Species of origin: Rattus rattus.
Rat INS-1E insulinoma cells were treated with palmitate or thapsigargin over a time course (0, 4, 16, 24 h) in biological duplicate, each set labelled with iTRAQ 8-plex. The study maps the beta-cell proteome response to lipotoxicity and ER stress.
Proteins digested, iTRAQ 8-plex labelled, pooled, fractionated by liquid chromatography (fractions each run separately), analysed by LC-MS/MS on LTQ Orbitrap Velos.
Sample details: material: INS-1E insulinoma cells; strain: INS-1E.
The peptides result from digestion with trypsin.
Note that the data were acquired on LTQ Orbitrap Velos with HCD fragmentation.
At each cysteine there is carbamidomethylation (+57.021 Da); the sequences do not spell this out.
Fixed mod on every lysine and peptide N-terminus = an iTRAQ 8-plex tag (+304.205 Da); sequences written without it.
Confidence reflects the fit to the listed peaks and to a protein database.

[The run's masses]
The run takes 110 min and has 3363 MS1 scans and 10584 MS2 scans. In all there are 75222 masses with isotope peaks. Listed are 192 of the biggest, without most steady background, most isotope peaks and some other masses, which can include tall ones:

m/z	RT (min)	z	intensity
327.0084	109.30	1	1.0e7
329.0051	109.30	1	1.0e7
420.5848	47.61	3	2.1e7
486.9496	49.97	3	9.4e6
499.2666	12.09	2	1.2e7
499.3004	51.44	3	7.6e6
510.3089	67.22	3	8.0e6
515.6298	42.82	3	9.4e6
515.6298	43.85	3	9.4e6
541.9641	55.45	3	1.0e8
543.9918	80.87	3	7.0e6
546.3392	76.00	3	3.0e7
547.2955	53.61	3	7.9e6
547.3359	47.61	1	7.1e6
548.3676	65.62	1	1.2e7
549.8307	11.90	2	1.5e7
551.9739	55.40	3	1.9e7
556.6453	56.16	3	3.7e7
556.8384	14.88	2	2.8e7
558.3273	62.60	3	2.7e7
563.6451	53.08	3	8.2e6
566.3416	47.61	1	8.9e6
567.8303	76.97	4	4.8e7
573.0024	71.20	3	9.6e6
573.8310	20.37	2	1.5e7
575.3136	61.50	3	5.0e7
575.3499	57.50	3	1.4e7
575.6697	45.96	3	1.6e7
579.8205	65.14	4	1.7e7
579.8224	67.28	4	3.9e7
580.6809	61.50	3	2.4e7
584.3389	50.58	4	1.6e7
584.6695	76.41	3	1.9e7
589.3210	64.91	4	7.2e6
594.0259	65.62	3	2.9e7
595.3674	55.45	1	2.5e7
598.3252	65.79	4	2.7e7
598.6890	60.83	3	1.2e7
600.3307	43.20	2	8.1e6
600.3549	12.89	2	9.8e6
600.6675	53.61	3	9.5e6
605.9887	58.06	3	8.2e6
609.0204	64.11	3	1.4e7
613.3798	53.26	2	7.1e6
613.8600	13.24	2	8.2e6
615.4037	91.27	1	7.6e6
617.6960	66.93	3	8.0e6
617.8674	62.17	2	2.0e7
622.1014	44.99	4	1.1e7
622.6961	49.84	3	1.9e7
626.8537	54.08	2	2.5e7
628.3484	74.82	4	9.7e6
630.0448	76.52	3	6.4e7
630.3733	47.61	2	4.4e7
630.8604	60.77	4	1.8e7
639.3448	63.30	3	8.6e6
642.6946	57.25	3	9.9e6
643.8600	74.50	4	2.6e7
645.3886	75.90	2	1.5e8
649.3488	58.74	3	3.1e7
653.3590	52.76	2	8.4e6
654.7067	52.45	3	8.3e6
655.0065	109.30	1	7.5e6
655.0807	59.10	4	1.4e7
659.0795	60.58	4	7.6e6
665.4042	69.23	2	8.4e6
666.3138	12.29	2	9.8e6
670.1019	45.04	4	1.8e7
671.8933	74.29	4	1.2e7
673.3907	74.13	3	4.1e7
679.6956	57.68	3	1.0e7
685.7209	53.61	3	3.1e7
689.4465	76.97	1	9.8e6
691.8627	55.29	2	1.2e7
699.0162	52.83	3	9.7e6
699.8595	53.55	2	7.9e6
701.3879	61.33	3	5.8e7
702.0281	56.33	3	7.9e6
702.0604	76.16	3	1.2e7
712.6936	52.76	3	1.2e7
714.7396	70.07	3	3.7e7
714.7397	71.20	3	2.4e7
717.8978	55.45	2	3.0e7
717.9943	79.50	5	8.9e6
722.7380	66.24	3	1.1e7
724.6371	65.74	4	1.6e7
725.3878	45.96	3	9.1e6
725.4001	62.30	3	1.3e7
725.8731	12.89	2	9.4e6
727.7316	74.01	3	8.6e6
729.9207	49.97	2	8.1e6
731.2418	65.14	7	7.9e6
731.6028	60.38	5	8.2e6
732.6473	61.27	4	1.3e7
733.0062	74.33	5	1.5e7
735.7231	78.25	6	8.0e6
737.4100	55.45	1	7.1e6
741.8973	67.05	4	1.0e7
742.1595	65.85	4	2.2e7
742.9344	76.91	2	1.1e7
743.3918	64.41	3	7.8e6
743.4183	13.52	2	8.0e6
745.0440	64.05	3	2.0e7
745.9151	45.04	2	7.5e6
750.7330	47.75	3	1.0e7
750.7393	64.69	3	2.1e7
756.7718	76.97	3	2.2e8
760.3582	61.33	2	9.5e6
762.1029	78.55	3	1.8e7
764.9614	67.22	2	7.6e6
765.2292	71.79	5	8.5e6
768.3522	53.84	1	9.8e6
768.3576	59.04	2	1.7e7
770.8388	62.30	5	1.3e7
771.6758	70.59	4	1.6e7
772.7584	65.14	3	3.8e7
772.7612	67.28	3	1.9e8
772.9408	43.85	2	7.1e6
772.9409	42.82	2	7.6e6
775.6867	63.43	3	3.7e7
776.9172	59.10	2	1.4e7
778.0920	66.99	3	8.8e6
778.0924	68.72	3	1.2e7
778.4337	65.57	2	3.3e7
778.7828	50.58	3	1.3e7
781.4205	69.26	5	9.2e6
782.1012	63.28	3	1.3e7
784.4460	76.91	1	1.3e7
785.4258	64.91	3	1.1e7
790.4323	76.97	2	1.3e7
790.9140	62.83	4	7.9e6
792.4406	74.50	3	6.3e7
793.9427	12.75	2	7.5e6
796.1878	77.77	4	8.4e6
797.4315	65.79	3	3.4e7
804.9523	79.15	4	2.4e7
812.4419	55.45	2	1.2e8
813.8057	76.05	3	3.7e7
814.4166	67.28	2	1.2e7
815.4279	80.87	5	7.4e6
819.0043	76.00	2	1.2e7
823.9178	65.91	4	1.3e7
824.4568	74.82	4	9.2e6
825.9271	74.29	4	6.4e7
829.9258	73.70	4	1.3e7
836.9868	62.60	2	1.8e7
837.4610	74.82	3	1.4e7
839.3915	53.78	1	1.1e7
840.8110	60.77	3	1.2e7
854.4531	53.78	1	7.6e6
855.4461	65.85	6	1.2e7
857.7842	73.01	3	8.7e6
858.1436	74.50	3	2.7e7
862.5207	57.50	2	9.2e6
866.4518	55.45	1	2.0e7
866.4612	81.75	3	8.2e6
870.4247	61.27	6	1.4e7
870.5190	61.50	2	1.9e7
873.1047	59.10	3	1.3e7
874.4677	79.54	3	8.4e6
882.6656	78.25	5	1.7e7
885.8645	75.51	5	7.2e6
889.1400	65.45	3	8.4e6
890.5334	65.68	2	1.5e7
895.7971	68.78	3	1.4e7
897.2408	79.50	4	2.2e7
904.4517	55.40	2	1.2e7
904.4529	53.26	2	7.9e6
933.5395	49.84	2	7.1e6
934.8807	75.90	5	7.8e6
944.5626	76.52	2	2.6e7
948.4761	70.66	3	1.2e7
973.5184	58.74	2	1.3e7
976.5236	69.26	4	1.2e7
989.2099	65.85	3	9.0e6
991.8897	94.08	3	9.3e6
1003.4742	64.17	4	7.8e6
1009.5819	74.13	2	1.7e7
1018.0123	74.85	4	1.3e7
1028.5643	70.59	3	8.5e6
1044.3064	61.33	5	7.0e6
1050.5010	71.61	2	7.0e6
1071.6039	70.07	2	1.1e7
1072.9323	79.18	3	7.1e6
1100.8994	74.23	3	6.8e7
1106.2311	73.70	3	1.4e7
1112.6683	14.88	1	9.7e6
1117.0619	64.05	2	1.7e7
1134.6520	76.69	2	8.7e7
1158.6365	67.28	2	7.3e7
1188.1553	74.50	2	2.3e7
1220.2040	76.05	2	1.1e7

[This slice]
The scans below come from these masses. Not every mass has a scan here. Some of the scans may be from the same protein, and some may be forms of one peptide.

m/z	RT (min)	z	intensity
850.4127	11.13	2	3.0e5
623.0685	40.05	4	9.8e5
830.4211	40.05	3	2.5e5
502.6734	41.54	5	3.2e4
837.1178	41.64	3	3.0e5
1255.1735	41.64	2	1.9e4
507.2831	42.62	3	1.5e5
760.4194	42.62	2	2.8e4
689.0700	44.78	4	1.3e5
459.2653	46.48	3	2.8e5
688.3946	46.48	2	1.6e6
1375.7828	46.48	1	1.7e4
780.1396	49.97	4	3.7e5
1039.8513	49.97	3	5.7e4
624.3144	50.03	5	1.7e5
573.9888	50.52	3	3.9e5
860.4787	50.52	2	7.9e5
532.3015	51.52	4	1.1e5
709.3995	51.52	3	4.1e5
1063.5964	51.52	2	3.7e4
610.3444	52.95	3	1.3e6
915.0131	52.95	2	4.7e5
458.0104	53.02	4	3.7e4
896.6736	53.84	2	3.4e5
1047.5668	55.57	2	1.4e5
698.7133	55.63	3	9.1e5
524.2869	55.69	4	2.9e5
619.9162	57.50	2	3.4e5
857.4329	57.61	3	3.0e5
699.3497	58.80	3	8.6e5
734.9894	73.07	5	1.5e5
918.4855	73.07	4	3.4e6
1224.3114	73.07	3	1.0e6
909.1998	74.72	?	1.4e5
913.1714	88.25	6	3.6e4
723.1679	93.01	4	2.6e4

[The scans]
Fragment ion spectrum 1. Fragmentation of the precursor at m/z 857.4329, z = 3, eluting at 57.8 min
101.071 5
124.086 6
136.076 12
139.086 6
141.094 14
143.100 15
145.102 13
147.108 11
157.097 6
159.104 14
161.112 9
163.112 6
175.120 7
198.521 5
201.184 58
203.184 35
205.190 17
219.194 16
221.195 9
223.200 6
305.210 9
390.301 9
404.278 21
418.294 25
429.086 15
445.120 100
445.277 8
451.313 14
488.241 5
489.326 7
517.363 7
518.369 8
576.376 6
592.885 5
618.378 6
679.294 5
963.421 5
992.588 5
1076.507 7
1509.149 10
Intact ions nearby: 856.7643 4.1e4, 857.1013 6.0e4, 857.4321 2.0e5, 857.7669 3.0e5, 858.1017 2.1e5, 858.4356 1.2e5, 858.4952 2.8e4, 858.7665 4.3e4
First choice: no reliable match

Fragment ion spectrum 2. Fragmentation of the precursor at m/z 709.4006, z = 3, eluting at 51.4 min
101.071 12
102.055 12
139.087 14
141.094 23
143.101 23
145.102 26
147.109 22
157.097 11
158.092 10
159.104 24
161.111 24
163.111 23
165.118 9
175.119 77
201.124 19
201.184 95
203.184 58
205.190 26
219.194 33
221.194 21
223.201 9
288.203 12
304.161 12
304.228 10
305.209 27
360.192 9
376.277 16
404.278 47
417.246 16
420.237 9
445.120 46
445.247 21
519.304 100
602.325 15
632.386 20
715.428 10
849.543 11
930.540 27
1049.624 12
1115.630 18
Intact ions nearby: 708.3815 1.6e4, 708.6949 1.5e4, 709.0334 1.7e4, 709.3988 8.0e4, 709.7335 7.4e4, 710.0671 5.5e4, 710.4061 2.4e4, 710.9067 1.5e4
First choice: VDLTSEQAEKLER
Posterior probability: 99%
Protein: Family with sequence similarity 98, member B (Fam98b, D4AE02, Rattus norvegicus)
Peak assignments:
101.071	imm. Q
102.055	imm. E
158.092	y1-17
175.119	y1
304.161	y2
305.209	whole tag
404.278	b1
417.246	y3
519.304	b2
632.386	b3
715.428	b4-18
849.543	y4
1049.624	y6

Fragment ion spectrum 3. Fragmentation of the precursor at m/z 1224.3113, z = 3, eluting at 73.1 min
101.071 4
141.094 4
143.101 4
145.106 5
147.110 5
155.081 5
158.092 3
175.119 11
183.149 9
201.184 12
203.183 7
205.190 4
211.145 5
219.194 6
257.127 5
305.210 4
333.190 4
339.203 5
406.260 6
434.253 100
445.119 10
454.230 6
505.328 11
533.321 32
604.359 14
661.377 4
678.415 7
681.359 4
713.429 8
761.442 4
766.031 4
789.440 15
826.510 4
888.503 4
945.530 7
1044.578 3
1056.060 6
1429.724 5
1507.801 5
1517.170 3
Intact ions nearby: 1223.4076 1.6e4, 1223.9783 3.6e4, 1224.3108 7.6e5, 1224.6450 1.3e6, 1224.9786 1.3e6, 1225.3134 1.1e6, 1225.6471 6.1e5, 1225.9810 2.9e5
First choice: EVAGQVGVPLQDLM(+15.99)VRNDSPCGTTIGPILASR
Posterior probability: 90%
Protein: Aspartyl aminopeptidase (Dnpep, A6JW17, Rattus norvegicus)
Peak assignments:
101.071	imm. Q
155.081	internal-GP
158.092	y1-17
175.119	y1
183.149	internal-PL-28
211.145	internal-PL
257.127	internal-AGQ
305.210	whole tag
333.190	y3
339.203	internal-PLQ
406.260	a1
434.253	b1
454.230	internal-PLQD
505.328	a2
533.321	b2
604.359	b3
661.377	b4
713.429	y7
761.442	a5
789.440	b5
826.510	y8
888.503	b6
945.530	b7
1044.578	b8
1429.724	y14

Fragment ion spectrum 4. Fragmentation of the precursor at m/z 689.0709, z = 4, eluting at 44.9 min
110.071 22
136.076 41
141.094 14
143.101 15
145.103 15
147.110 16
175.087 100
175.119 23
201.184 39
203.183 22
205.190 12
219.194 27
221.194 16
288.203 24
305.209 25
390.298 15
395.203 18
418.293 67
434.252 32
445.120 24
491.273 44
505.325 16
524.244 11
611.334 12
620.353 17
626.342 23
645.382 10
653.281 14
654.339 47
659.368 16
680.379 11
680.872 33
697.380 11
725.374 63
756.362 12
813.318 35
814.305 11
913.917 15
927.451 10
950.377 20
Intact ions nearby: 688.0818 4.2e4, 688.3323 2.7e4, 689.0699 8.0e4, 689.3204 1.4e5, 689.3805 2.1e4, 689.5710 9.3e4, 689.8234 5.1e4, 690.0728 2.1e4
First choice: EGYAW(+15.99)AEDKEHCEEYGR
Posterior probability: 90%
Protein: RNA-splicing ligase RtcB homolog (Rtcb, Q6AYT3, Rattus norvegicus)
Peak assignments:
110.071	imm. H
136.076	imm. Y
175.119	y1
305.209	whole tag
395.203	y3
434.252	b1
491.273	b2
524.244	y4
626.342	a3
653.281	y5
654.339	b3
697.380	a4
725.374	b4
756.362	y9^2+
813.318	y6
913.917	y12^2+
927.451	b5
950.377	y7

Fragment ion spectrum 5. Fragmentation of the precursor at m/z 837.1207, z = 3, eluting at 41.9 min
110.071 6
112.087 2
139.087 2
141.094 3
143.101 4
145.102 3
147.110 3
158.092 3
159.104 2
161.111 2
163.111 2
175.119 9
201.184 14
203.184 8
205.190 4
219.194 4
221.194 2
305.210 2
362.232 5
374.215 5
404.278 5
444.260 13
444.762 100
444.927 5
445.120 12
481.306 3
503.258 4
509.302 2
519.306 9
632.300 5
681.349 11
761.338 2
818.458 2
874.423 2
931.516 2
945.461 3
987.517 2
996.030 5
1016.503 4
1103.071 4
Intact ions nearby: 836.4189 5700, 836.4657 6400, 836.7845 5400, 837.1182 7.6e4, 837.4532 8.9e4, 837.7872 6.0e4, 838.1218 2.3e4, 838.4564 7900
First choice: VDEREKQAALEEEQAR
Posterior probability: 99%
Protein: Phosphatidylinositol-binding clathrin assembly protein (Picalm, O55012, Rattus norvegicus)
Peak assignments:
112.087	imm. R-17
158.092	y1-17
175.119	y1
305.210	whole tag
374.215	y3
404.278	b1
503.258	y4
519.306	b2
632.300	y5
761.338	y6
818.458	b9^2+
874.423	y7
931.516	y13^2+
945.461	y8
987.517	y14-17^2+
996.030	y14^2+
1016.503	y9

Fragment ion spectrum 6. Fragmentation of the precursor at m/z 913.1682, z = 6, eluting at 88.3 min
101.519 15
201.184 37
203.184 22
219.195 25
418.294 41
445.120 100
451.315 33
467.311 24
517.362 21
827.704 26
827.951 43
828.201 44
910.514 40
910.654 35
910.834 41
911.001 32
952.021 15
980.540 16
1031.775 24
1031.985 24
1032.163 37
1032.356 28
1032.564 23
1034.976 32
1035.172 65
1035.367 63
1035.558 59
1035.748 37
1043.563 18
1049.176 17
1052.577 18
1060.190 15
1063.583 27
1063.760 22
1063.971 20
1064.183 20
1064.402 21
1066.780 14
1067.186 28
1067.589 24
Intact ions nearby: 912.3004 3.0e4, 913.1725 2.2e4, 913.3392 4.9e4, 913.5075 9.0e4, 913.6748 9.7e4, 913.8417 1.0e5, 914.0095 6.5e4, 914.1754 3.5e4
First choice: no confident match

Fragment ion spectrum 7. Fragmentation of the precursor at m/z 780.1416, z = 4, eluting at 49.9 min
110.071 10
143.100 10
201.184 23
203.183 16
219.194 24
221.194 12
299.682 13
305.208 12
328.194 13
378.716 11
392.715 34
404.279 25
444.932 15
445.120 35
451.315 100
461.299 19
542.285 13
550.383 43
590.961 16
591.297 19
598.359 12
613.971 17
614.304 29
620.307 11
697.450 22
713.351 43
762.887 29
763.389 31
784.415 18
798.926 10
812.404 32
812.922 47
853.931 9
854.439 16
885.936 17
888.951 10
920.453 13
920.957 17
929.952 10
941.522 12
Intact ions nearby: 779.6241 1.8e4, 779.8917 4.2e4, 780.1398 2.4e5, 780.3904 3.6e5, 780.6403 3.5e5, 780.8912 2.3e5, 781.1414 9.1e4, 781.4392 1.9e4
First choice: VGHGEPSDRADVVM(+15.99)SM(+15.99)ATEDFVK
Posterior probability: 99%
Protein: Hydroxysteroid dehydrogenase-like protein 2 (Hsdl2, Q4V8F9, Rattus norvegicus)
Peak assignments:
110.071	imm. H
299.682	b3^2+
305.208	whole tag
328.194	b4^2+
392.715	b5^2+
404.279	b1
451.315	y1
461.299	b2
550.383	y2
590.961	b14^3+
591.297	b14^3+ M+1
598.359	b3
697.450	y3
713.351	b11^2+
762.887	b12^2+
763.389	b12^2+ M+1
784.415	b5
885.936	b14^2+
920.453	b15-18^2+
920.957	b15-18^2+ M+1
941.522	y5

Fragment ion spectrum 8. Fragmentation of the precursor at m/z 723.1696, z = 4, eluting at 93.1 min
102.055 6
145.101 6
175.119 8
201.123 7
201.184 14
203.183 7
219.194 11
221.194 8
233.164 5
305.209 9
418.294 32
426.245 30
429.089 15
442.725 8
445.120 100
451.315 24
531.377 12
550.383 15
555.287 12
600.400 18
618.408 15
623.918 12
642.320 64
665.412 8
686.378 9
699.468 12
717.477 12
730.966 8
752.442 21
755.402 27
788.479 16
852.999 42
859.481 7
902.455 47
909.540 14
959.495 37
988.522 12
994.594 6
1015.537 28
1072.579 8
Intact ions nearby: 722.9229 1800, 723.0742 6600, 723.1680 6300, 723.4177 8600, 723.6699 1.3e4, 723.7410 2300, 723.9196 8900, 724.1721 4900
First choice: ILSVPKVDDEILGFISEAT(-18.01)PR
Posterior probability: 80%
Protein: Solute carrier family 25 member 3 (Tmpo, A0A8I6AFR4, Rattus norvegicus), if the peptide is right
Peak assignments:
102.055	imm. E
175.119	y1
201.123	internal-LS
305.209	whole tag
418.294	b1
426.245	y4
531.377	b2
555.287	y5
600.400	b3-18
618.408	b3
623.918	b6^2+
642.320	y6
699.468	b4-18
717.477	b4
730.966	b8^2+
755.402	y7
788.479	b9^2+
852.999	b10^2+
859.481	internal-PKVDD
909.540	b11^2+
959.495	y9
988.522	internal-PKVDDE
994.594	b13^2+
1072.579	y10

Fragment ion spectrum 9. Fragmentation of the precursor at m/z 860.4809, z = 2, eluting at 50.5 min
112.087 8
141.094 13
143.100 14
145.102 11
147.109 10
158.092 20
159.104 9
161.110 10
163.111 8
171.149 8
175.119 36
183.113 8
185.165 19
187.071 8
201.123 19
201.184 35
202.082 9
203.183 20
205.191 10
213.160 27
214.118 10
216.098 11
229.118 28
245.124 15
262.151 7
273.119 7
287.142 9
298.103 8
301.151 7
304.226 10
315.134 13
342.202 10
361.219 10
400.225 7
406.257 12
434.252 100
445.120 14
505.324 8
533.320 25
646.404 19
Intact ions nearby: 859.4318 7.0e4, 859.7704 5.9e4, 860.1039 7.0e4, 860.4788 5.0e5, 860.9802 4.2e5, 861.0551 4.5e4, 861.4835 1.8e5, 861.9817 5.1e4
First choice: EVLVVNSQGEVSR
Posterior probability: 99%
Protein: Bromodomain PHD finger transcription factor (Bptf, A0A8I5ZVH2, Rattus norvegicus)
Peak assignments:
112.087	imm. R-17
158.092	y1-17
175.119	y1
245.124	y2-17
262.151	y2
273.119	internal-SQG
301.151	internal-VNS
315.134	internal-QGE
361.219	y3
400.225	internal-VVNS
406.257	a1
434.252	b1
505.324	a2
533.320	b2
646.404	b3

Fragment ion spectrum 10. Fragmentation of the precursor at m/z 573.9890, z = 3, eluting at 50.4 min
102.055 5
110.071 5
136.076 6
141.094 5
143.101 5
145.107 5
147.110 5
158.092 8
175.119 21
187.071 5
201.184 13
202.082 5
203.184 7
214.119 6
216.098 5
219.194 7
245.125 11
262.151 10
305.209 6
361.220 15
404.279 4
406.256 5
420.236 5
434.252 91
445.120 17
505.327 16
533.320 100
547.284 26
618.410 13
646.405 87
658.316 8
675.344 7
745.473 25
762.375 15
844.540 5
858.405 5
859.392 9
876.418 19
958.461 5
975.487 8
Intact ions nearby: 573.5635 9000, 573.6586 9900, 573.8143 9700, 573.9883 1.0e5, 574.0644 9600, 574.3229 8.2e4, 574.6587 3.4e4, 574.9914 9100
Same neutral mass as scan 9, at another charge and at about the same time. Shared peaks include scan 9's b1, b2, b3, y1, y2 and y3.
First choice: EVLVVNSQGEVSR
Posterior probability: 99%
Protein: Bromodomain PHD finger transcription factor (Bptf, A0A8I5ZVH2, Rattus norvegicus)
Peak assignments:
102.055	imm. E
158.092	y1-17
175.119	y1
187.071	internal-GE
202.082	internal-NS
214.119	internal-VN
216.098	internal-SQ
245.125	y2-17
262.151	y2
305.209	whole tag
361.220	y3
406.256	a1
434.252	b1
505.327	a2
533.320	b2
547.284	y5
618.410	a3
646.405	b3
658.316	y6-17
675.344	y6
745.473	b4
762.375	y7
844.540	b5
858.405	y8-18
859.392	y8-17
876.418	y8
958.461	y9-17
975.487	y9

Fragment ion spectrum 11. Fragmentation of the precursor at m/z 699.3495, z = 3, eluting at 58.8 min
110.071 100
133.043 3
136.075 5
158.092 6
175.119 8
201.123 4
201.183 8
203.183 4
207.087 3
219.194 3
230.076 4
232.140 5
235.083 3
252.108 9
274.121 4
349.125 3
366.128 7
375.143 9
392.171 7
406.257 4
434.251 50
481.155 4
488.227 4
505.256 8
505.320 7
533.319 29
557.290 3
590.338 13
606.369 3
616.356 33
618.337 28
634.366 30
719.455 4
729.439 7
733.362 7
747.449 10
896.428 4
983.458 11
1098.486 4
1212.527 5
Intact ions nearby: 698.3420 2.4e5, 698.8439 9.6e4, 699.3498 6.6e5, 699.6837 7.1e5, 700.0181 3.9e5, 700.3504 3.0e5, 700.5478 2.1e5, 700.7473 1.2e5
First choice: EVTIHNDSYDILCGR
Posterior probability: 99%
Protein: Kinesin family member 20B (Kif20b, A0A8I6AFD4, Rattus norvegicus)
Peak assignments:
110.071	imm. H
133.043	imm. C(cam)
136.075	imm. Y
158.092	y1-17
175.119	y1
201.123	internal-VT
230.076	internal-ND
232.140	y2
252.108	internal-HN
274.121	internal-LC
366.128	internal-DSY
375.143	y3-17
392.171	y3
406.257	a1
434.251	b1
481.155	internal-DSYD
488.227	y4-17
505.256	y4
505.320	a2
533.319	b2
557.290	b7^2+
606.369	a3
616.356	b3-18
618.337	y5
634.366	b3
719.455	a4
729.439	b4-18
733.362	y6
747.449	b4
896.428	y7
983.458	y8
1098.486	y9
1212.527	y10

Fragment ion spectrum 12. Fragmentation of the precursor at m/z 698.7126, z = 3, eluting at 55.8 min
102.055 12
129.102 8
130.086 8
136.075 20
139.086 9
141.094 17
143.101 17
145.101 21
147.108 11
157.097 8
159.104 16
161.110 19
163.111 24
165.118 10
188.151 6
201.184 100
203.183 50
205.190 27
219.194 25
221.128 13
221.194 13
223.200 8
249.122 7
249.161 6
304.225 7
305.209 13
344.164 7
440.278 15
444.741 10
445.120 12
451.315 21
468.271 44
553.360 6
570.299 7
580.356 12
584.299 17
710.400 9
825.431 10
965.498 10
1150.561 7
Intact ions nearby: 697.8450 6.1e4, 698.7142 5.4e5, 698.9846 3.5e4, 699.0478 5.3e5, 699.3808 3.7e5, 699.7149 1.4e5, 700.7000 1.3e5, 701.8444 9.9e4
First choice: YLEDRGEVTFEK
Posterior probability: 99%
Protein: Beta-adrenergic receptor kinase 1 (Grk2, P26817, Rattus norvegicus)
Peak assignments:
102.055	imm. E
136.075	imm. Y
305.209	whole tag
440.278	a1
451.315	y1
468.271	b1
553.360	a2
580.356	y2
584.299	b7^2+
710.400	b3
825.431	b4
1150.561	b7-17

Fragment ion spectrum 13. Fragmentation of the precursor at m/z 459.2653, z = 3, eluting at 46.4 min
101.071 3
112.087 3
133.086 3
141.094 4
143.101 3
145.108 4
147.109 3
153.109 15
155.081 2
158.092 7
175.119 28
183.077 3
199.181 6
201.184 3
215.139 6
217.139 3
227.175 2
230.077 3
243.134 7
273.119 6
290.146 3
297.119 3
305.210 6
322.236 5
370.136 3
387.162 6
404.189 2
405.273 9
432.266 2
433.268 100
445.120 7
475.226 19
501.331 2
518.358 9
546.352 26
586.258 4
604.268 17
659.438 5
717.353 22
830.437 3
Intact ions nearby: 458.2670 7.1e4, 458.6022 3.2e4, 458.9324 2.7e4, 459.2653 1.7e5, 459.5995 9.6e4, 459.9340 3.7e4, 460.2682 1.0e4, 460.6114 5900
First choice: QIIIEANDR
Posterior probability: 99%
Protein: Spermatogenesis-defective protein 39 homolog (Vipas39, Q5PQN6, Rattus norvegicus)
Peak assignments:
101.071	imm. Q
112.087	imm. R-17
158.092	y1-17
175.119	y1
199.181	internal-II-28
215.139	internal-IE-28
227.175	internal-II
230.077	internal-ND
243.134	internal-IE
273.119	y2-17
290.146	y2
305.210	whole tag
387.162	y3-17
404.189	y3
405.273	a1
433.268	b1
475.226	y4
518.358	a2
546.352	b2
586.258	y5-18
604.268	y5
659.438	b3
717.353	y6
830.437	y7

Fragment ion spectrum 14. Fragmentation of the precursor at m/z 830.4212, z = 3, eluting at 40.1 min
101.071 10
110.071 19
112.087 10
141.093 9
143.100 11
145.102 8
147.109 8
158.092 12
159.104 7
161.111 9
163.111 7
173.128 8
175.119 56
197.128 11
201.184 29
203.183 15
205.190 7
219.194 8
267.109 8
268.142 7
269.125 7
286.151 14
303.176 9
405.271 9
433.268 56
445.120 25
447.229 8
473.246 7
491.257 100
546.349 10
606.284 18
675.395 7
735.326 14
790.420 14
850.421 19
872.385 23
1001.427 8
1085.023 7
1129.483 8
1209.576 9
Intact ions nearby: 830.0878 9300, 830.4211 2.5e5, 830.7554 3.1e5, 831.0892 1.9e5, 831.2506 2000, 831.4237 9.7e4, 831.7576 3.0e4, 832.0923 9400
First choice: QLEDTVTLRQEHEDSTQR
Posterior probability: 99%
Protein: Serine/threonine-protein kinase MRCK beta (Cdc42bpb, Q7TT49, Rattus norvegicus)
Peak assignments:
101.071	imm. Q
110.071	imm. H
112.087	imm. R-17
158.092	y1-17
175.119	y1
267.109	internal-EH
286.151	y2-17
303.176	y2
405.271	a1
433.268	b1
473.246	y4-18
491.257	y4
546.349	b2
606.284	y5
675.395	b3
735.326	y6
790.420	b4
850.421	y14^2+
872.385	y7
1001.427	y8
1129.483	y9

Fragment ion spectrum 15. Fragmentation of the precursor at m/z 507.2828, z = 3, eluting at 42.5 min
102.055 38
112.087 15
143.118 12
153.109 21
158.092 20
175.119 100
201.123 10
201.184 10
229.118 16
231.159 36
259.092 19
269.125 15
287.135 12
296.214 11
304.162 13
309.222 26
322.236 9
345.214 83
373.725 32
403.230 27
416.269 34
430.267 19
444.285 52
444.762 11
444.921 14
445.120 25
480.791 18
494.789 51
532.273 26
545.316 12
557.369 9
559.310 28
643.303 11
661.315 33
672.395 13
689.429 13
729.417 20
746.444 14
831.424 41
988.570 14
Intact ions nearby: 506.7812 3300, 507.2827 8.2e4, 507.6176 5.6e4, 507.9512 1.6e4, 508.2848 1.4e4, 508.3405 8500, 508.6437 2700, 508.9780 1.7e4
First choice: RLDGIEEVER
Posterior probability: 99%
Protein: Filamin-A-interacting protein 1 (Filip1, Q8K4T4, Rattus norvegicus)
Peak assignments:
102.055	imm. E
112.087	imm. R-17
158.092	y1-17
175.119	y1
201.123	internal-LD-28
229.118	internal-LD
231.159	b1^2+
259.092	internal-EE
287.135	y2-17
304.162	y2
345.214	b3^2+
373.725	b4^2+
403.230	y3
430.267	b5^2+
494.789	b6^2+
532.273	y4
557.369	b2-17
559.310	b7^2+
643.303	y5-18
661.315	y5
672.395	b3-17
689.429	b3
729.417	b4-17
746.444	b4
831.424	y7
988.570	b6

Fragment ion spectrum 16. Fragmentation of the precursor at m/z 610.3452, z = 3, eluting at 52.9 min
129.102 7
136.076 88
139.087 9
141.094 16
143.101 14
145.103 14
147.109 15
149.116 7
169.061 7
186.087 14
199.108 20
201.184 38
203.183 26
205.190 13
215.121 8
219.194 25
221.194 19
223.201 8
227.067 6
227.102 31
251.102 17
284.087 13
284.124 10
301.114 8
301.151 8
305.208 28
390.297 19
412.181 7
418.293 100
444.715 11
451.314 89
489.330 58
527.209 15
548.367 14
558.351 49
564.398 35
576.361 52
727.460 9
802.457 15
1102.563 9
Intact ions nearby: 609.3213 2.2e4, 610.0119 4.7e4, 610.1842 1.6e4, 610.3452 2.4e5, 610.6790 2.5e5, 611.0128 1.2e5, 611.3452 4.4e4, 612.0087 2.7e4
First choice: IASPEGQDYLK
Posterior probability: 99%
Protein: RNA-splicing ligase RtcB homolog (Rtcb, Q6AYT3, Rattus norvegicus)
Peak assignments:
136.076	imm. Y
186.087	internal-GQ
199.108	internal-PE-28
227.102	internal-PE
284.124	internal-PEG
301.114	internal-GQD
305.208	whole tag
390.297	a1
412.181	internal-PEGQ
418.293	b1
451.314	y1
489.330	b2
527.209	internal-PEGQD
548.367	a3
558.351	b3-18
564.398	y2
576.361	b3
727.460	y3
802.457	b5
1102.563	b8

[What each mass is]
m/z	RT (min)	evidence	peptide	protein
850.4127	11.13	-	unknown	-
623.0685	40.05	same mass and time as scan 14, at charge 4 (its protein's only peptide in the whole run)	QLEDTVTLRQEHEDSTQR	Cdc42bpb (rests on one peptide)
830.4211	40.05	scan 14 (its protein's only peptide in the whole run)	QLEDTVTLRQEHEDSTQR	Cdc42bpb (rests on one peptide)
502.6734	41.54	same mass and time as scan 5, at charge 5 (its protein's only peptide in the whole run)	VDEREKQAALEEEQAR	Picalm (rests on one peptide)
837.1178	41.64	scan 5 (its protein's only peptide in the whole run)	VDEREKQAALEEEQAR	Picalm (rests on one peptide)
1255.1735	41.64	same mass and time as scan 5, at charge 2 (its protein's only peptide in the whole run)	VDEREKQAALEEEQAR	Picalm (rests on one peptide)
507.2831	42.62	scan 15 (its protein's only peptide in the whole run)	RLDGIEEVER	Filip1 (rests on one peptide)
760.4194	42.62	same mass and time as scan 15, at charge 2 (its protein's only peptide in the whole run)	RLDGIEEVER	Filip1 (rests on one peptide)
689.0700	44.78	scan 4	EGYAW(+15.99)AEDKEHCEEYGR	Rtcb
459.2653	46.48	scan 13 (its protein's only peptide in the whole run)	QIIIEANDR	Vipas39 (rests on one peptide)
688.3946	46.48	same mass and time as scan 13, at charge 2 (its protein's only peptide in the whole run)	QIIIEANDR	Vipas39 (rests on one peptide)
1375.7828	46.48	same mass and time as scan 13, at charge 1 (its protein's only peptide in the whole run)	QIIIEANDR	Vipas39 (rests on one peptide)
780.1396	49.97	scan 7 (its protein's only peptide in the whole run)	VGHGEPSDRADVVM(+15.99)SM(+15.99)ATEDFVK	Hsdl2 (rests on one peptide)
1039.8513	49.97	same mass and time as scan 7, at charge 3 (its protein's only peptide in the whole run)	VGHGEPSDRADVVM(+15.99)SM(+15.99)ATEDFVK	Hsdl2 (rests on one peptide)
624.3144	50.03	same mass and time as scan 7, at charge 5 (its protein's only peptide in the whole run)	VGHGEPSDRADVVM(+15.99)SM(+15.99)ATEDFVK	Hsdl2 (rests on one peptide)
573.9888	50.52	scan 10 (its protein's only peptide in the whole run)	EVLVVNSQGEVSR	Bptf (rests on one peptide)
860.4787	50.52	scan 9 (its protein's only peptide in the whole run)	EVLVVNSQGEVSR	Bptf (rests on one peptide)
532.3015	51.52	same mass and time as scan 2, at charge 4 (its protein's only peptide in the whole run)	VDLTSEQAEKLER	Fam98b (rests on one peptide)
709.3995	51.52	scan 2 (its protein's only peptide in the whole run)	VDLTSEQAEKLER	Fam98b (rests on one peptide)
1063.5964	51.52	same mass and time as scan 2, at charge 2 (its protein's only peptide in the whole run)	VDLTSEQAEKLER	Fam98b (rests on one peptide)
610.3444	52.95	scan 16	IASPEGQDYLK	Rtcb
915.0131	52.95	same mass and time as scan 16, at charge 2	IASPEGQDYLK	Rtcb
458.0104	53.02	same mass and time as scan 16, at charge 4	IASPEGQDYLK	Rtcb
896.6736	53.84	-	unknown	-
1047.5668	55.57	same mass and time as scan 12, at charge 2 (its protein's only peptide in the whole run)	YLEDRGEVTFEK	Grk2 (rests on one peptide)
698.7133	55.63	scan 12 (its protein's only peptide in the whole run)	YLEDRGEVTFEK	Grk2 (rests on one peptide)
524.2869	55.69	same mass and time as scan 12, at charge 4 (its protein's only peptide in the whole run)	YLEDRGEVTFEK	Grk2 (rests on one peptide)
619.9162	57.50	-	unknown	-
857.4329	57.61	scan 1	unknown	-
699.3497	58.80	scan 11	EVTIHNDSYDILCGR	Kif20b
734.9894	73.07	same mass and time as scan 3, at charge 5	EVAGQVGVPLQDLM(+15.99)VRNDSPCGTTIGPILASR	Dnpep
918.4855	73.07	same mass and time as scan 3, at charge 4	EVAGQVGVPLQDLM(+15.99)VRNDSPCGTTIGPILASR	Dnpep
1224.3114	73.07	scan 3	EVAGQVGVPLQDLM(+15.99)VRNDSPCGTTIGPILASR	Dnpep
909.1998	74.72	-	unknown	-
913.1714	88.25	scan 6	unknown	-
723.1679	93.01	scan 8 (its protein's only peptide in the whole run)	ILSVPKVDDEILGFISEAT(-18.01)PR (uncertain)	Tmpo, if the peptide is right (rests on one peptide)

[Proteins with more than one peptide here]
- Scans 4 and 16: 2 peptides of RNA-splicing ligase RtcB homolog (Rtcb, Q6AYT3, Rattus norvegicus). These scans cover residues 182-198 and 298-308 of its 505 residues.